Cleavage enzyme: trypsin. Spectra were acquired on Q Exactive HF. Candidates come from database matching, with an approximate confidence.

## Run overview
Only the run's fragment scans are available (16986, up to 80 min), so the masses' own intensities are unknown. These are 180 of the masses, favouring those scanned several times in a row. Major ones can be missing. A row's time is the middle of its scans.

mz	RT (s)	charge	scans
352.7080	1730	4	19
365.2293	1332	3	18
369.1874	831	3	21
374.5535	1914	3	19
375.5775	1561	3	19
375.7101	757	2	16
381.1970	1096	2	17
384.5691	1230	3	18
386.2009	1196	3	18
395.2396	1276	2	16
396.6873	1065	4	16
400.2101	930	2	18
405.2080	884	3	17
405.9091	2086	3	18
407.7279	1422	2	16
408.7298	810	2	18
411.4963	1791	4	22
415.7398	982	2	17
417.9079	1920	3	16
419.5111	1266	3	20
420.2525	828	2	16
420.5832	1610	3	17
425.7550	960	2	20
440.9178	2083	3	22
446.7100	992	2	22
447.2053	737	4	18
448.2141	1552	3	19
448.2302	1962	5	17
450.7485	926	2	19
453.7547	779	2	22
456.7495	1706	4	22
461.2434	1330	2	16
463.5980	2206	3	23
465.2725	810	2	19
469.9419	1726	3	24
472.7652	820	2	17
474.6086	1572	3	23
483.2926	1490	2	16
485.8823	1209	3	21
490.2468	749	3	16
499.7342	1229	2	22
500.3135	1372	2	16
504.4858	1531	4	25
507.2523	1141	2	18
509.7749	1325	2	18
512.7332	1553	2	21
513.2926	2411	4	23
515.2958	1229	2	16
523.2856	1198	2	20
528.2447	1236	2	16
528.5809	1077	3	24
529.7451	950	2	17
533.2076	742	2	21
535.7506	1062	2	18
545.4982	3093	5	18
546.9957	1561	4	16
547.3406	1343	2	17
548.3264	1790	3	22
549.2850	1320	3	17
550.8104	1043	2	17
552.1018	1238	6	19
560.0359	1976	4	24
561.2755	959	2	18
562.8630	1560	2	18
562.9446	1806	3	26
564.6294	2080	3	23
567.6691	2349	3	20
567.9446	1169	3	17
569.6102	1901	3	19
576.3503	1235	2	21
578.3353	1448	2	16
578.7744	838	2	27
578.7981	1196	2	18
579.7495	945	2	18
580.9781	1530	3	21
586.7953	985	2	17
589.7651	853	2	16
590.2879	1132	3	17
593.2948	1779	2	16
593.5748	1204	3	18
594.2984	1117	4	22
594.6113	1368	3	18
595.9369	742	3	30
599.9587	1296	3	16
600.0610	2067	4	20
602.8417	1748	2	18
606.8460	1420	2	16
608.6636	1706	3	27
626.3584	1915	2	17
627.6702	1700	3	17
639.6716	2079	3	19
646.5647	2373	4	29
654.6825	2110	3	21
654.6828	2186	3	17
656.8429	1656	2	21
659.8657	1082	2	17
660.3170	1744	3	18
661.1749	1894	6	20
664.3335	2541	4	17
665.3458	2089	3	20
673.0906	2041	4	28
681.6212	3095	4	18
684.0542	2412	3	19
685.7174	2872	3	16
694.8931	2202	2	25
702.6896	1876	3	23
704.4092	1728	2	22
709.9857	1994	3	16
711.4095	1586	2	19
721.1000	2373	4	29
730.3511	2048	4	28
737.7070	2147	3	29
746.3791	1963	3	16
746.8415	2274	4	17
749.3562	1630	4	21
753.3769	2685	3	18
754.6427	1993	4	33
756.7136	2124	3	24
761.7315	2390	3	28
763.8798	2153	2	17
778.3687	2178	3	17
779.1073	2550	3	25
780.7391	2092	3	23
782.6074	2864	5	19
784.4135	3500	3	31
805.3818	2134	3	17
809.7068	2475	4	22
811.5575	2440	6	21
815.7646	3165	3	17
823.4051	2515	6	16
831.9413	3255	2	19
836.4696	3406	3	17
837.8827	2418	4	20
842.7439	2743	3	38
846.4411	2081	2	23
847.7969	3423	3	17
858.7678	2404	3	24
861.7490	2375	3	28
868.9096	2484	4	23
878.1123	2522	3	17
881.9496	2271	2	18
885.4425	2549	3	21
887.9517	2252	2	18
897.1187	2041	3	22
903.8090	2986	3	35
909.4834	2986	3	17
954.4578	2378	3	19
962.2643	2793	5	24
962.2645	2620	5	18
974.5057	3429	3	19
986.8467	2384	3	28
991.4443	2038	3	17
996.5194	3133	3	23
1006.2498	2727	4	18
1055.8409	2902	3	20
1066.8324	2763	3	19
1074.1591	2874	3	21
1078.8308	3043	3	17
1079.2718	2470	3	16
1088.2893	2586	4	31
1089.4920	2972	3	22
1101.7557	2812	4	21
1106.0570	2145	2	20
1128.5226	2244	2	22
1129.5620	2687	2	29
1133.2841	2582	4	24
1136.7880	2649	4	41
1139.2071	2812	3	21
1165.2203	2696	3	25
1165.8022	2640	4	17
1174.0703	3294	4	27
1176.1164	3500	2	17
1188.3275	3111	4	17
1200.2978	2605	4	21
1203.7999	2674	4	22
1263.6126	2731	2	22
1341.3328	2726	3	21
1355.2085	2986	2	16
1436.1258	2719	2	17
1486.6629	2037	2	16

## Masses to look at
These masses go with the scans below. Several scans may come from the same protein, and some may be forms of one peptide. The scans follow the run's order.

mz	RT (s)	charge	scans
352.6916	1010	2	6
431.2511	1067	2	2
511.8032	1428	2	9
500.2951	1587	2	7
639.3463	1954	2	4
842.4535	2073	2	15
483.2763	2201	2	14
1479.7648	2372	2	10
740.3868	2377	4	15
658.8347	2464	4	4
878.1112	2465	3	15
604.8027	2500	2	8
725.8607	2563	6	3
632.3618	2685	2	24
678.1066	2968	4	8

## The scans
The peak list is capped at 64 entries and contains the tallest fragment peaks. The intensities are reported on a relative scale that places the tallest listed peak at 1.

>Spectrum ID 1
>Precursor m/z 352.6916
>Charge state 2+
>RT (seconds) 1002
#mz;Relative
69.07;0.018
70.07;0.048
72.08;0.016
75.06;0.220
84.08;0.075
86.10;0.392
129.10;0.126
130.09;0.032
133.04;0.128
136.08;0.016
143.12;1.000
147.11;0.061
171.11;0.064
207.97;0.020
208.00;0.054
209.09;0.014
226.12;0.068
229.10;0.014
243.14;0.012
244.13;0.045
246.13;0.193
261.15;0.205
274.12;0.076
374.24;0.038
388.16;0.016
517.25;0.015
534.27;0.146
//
Labelled peaks:
84.08	K-NH3 immonium
86.10	L/I immonium
129.10	y1-H2O
130.09	y1-NH3
133.04	C(cam) immonium
143.12	a2
147.11	y1
171.11	b2
374.24	y4
388.16	b4
517.25	y5-NH3
534.27	y5
Call: LGC(+57.02)GLGK
Reliability: confident, 98%

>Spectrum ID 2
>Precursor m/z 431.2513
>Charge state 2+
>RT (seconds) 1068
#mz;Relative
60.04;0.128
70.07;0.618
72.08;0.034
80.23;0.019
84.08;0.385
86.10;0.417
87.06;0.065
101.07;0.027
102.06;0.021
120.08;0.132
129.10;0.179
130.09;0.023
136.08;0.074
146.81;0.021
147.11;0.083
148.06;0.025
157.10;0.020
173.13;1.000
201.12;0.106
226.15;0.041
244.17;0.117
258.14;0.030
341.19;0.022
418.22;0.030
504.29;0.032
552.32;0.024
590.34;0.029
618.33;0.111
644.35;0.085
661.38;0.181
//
Labelled peaks:
60.04	a1
70.07	P immonium
84.08	K-NH3 immonium
86.10	L/I immonium
87.06	N immonium
120.08	F immonium
129.10	y1-H2O
130.09	y1-NH3
147.11	y1
173.13	a2
201.12	b2
226.15	y2-H2O
244.17	y2
418.22	FRN internal
504.29	b4
590.34	a5
618.33	b5
644.35	y5-NH3
661.38	y5
Call: SLFRNPK
Reliability: confident, 98%

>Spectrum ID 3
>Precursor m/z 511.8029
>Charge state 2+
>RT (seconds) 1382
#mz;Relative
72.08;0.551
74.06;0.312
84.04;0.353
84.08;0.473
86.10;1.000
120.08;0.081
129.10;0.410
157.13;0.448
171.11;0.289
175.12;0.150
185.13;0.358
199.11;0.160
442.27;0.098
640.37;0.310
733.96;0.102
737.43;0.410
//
Labelled peaks:
72.08	V immonium
74.06	T immonium
86.10	L/I immonium
157.13	a2
171.11	AV internal
175.12	y1
185.13	b2
199.11	TP internal
442.27	y4
640.37	y6
737.43	y7
Call: AITPPTPAVR
Reliability: confident, 99%

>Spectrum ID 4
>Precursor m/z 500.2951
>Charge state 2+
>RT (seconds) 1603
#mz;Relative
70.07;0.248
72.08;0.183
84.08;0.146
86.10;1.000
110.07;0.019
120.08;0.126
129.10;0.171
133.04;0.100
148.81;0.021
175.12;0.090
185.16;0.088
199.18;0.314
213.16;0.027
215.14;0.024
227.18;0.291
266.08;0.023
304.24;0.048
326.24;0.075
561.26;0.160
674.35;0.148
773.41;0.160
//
Labelled peaks:
72.08	V immonium
86.10	L/I immonium
175.12	y1
185.16	LV-CO internal
199.18	a2
213.16	LV internal
227.18	b2
326.24	b3
561.26	y5
674.35	y6
773.41	y7
Call: ILVIAADER
Reliability: confident, 99%

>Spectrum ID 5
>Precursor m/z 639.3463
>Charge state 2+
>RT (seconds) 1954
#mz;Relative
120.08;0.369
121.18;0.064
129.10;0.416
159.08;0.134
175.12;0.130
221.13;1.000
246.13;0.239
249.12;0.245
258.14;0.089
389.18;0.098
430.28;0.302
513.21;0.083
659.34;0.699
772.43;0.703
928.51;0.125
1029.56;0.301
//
Labelled peaks:
120.08	F immonium
159.08	TG internal
175.12	y1
221.13	a2
249.12	b2
258.14	TGV internal
389.18	b4-H2O
430.28	y4
659.34	y7
772.43	y8
928.51	y10
1029.56	y11
Call: TFTGVLGGDAIAR
Reliability: confident, 99%

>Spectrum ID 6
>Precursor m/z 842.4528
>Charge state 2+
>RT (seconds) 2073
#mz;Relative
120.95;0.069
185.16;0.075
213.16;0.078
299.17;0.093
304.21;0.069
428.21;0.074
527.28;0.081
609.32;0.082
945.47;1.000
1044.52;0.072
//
Labelled peaks:
185.16	a2
213.16	b2
299.17	NAL internal
428.21	LENA internal
527.28	b5
945.47	y9
1044.52	y10
Call: VLENALVPPMGESTVK
Reliability: probable, 90%

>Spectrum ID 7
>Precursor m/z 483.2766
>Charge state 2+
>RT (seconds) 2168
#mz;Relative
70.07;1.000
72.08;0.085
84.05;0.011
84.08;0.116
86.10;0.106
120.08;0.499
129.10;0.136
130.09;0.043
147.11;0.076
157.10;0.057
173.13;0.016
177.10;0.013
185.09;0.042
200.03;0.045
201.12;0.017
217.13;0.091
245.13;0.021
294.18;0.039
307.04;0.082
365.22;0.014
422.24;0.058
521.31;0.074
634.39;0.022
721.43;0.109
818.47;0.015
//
Labelled peaks:
70.07	P immonium
84.08	K-NH3 immonium
86.10	L/I immonium
120.08	F immonium
129.10	y1-H2O
130.09	y1-NH3
147.11	y1
217.13	a2
245.13	b2
721.43	y7
818.47	y8
Call: FPAIIYGGK
Reliability: possible, 40%

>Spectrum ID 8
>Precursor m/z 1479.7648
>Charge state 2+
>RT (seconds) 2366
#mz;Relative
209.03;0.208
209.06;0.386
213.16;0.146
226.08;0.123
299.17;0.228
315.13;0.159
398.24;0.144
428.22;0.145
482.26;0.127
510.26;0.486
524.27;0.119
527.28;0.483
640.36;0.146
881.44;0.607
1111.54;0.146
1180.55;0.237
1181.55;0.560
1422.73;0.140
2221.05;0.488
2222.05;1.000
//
Labelled peaks:
213.16	b2
315.13	ENA internal
398.24	NALV internal
510.26	b5-NH3
527.28	b5
640.36	b6
881.44	y8
1180.55	y11
Call: VLENALVPPMGESTVKLPSDAGSNITYR
Reliability: possible, 60%

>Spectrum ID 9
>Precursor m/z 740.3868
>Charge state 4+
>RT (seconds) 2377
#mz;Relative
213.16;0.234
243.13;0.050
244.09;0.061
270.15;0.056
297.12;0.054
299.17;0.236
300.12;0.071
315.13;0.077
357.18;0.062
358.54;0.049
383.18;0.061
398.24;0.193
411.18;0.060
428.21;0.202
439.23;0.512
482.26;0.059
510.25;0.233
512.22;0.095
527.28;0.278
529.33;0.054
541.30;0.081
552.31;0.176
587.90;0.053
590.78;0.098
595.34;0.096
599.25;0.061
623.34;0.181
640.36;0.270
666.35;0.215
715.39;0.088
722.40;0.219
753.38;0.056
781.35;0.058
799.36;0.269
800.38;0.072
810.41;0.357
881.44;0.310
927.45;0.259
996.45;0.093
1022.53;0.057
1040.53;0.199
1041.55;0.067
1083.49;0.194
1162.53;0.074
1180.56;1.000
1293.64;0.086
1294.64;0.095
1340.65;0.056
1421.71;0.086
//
Labelled peaks:
213.16	b2
297.12	ENA-H2O internal
299.17	NAL internal
300.12	PSD internal
315.13	ENA internal
357.18	LEN internal
398.24	NALV internal
428.21	LENA internal
439.23	y3
510.25	b5-NH3
512.22	PPMGE internal
527.28	b5
541.30	y15+++
552.31	y4
590.78	y11++
599.25	PPMGES internal
623.34	b6-NH3
640.36	b6
666.35	y5
722.40	b7-NH3
753.38	y6
810.41	y7
881.44	y8
1083.49	y10
1162.53	y11-H2O
1180.56	y11
1293.64	y12
1294.64	y12 M+1
1421.71	b14-NH3
Call: VLENALVPPMGESTVKLPSDAGSNITYR
Reliability: probable, 90%

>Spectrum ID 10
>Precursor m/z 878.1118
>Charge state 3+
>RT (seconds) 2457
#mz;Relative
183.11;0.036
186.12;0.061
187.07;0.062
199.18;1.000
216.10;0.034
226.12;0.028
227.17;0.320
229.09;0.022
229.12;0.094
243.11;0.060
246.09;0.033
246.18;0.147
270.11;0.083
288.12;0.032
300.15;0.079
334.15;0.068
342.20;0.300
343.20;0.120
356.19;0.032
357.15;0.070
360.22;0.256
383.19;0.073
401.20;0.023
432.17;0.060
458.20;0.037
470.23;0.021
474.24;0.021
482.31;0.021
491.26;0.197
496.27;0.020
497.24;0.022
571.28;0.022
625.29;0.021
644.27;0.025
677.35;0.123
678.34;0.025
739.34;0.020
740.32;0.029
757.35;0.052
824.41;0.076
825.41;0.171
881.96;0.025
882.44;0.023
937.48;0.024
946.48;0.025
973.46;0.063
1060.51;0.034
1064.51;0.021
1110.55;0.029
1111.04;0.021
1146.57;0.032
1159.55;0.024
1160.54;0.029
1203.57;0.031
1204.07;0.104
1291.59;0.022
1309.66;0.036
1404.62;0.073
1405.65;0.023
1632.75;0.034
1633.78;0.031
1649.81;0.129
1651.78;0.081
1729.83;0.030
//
Labelled peaks:
187.07	DA internal
199.18	a2
216.10	TN internal
226.12	PQ internal
227.17	b2
229.09	NN internal
229.12	LD internal
243.11	NQ internal
246.09	MN internal
246.18	y2
270.11	DAT-H2O internal
288.12	DAT internal
300.15	LDA internal
334.15	FW internal
342.20	b3
343.20	y3-NH3
356.19	NQL internal
357.15	NNQ internal
360.22	y3
401.20	LDAT internal
432.17	WMN internal
458.20	TNNQ internal
470.23	NNQL internal
474.24	y4-NH3
491.26	y4
496.27	b5-H2O
677.35	y5
824.41	y6
825.41	y13++
881.96	y14++
937.48	y15-NH3++
1110.55	y18++
1203.57	y20++
1309.66	y10
1649.81	y13
Call: ILDATNNQLPQDRESLFWMNVK
Reliability: confident, 99%

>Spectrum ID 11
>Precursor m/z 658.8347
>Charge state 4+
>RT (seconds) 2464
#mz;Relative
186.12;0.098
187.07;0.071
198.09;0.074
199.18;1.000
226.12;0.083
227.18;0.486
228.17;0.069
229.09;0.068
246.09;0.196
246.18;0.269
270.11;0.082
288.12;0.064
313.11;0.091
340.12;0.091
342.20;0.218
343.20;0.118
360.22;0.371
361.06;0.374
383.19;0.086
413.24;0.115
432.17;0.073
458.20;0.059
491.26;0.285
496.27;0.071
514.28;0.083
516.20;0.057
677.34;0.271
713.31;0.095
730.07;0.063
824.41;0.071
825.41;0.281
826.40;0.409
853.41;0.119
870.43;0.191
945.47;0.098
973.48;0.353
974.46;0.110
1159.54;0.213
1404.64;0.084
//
Same neutral mass as scan 10, at another charge and at about the same time. Shared peaks include scan 10's b2, b3, y2, y3, y4, y5, y6 and y13++.
Labelled peaks:
187.07	DA internal
199.18	a2
226.12	PQ internal
227.18	b2
229.09	NN internal
246.09	MN internal
246.18	y2
270.11	DAT-H2O internal
288.12	DAT internal
342.20	b3
343.20	y3-NH3
360.22	y3
413.24	b4
432.17	WMN internal
458.20	TNNQ internal
491.26	y4
496.27	b5-H2O
514.28	b5
677.34	y5
824.41	y6
825.41	y13++
853.41	b8-NH3
870.43	b8
Call: ILDATNNQLPQDRESLFWMNVK
Reliability: confident, 99%

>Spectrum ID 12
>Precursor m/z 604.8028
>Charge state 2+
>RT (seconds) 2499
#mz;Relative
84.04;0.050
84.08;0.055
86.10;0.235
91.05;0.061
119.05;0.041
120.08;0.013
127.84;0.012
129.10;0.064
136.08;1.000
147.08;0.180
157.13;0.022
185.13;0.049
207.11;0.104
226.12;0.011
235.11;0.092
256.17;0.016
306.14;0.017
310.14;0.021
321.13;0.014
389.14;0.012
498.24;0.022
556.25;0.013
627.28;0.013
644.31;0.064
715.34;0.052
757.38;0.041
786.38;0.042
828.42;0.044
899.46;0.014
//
Labelled peaks:
84.04	E-H2O immonium
86.10	L/I immonium
136.08	Y immonium
147.08	y2
157.13	a2
185.13	b2
207.11	AY-CO internal
235.11	AY internal
256.17	b3
306.14	AAY internal
310.14	y3
627.28	b6-NH3
644.31	b6
757.38	b7
828.42	b8
899.46	b9
Call: LAAQEMLAAYAG
Reliability: confident, 99%

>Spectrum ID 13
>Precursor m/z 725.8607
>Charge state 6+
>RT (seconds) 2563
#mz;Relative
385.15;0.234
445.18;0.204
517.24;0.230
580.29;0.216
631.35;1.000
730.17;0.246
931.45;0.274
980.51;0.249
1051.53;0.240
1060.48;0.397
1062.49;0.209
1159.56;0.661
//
Labelled peaks:
580.29	y11++
631.35	y6
931.45	y9
1060.48	y10
1159.56	y11
Call: VIYPAGQKQEQLAVTNNDENSTYLIQSWVENADGVKDGR
Reliability: possible, 60%

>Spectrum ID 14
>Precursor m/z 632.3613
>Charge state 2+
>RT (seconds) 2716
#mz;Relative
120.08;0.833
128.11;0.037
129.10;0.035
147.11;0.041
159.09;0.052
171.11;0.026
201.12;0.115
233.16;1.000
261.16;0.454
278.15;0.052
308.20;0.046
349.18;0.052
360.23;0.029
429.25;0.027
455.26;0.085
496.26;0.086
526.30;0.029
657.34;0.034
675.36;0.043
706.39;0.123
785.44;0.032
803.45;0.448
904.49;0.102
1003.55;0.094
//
Labelled peaks:
120.08	F immonium
129.10	y1-H2O
147.11	y1
201.12	VT internal
233.16	a2
261.16	b2
278.15	y2
308.20	PPL internal
349.18	y3
360.23	b3
429.25	PLFA internal
455.26	PPLF internal
496.26	y4
526.30	PPLFA internal
657.34	PPLFAM internal
706.39	y6
803.45	y7
904.49	y8
1003.55	y9
Call: FIVTPPLFAMK
Reliability: confident, 99%

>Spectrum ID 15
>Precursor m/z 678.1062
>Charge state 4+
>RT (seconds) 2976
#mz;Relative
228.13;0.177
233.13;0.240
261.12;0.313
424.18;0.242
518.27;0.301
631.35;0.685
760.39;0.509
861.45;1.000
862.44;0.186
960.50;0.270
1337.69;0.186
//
Labelled peaks:
228.13	IN internal
233.13	PY-CO internal
261.12	PY internal
424.18	PYY internal
518.27	y5
631.35	y6
760.39	y7
861.45	y8
960.50	y9
1337.69	y12
Call: SANSLTLINPTPYYLTVTELNAGTR
Reliability: probable, 90%

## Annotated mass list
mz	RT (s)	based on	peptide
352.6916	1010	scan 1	LGC(+57.02)GLGK
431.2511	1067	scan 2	SLFRNPK
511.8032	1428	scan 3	AITPPTPAVR
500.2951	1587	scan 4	ILVIAADER
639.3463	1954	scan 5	TFTGVLGGDAIAR
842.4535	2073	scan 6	VLENALVPPMGESTVK
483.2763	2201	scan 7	FPAIIYGGK (only a guess)
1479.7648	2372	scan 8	VLENALVPPMGESTVKLPSDAGSNITYR (uncertain)
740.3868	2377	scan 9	VLENALVPPMGESTVKLPSDAGSNITYR
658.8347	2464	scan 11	ILDATNNQLPQDRESLFWMNVK
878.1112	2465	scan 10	ILDATNNQLPQDRESLFWMNVK
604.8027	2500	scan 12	LAAQEMLAAYAG
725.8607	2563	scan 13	VIYPAGQKQEQLAVTNNDENSTYLIQSWVENADGVKDGR (uncertain)
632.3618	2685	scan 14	FIVTPPLFAMK
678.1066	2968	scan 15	SANSLTLINPTPYYLTVTELNAGTR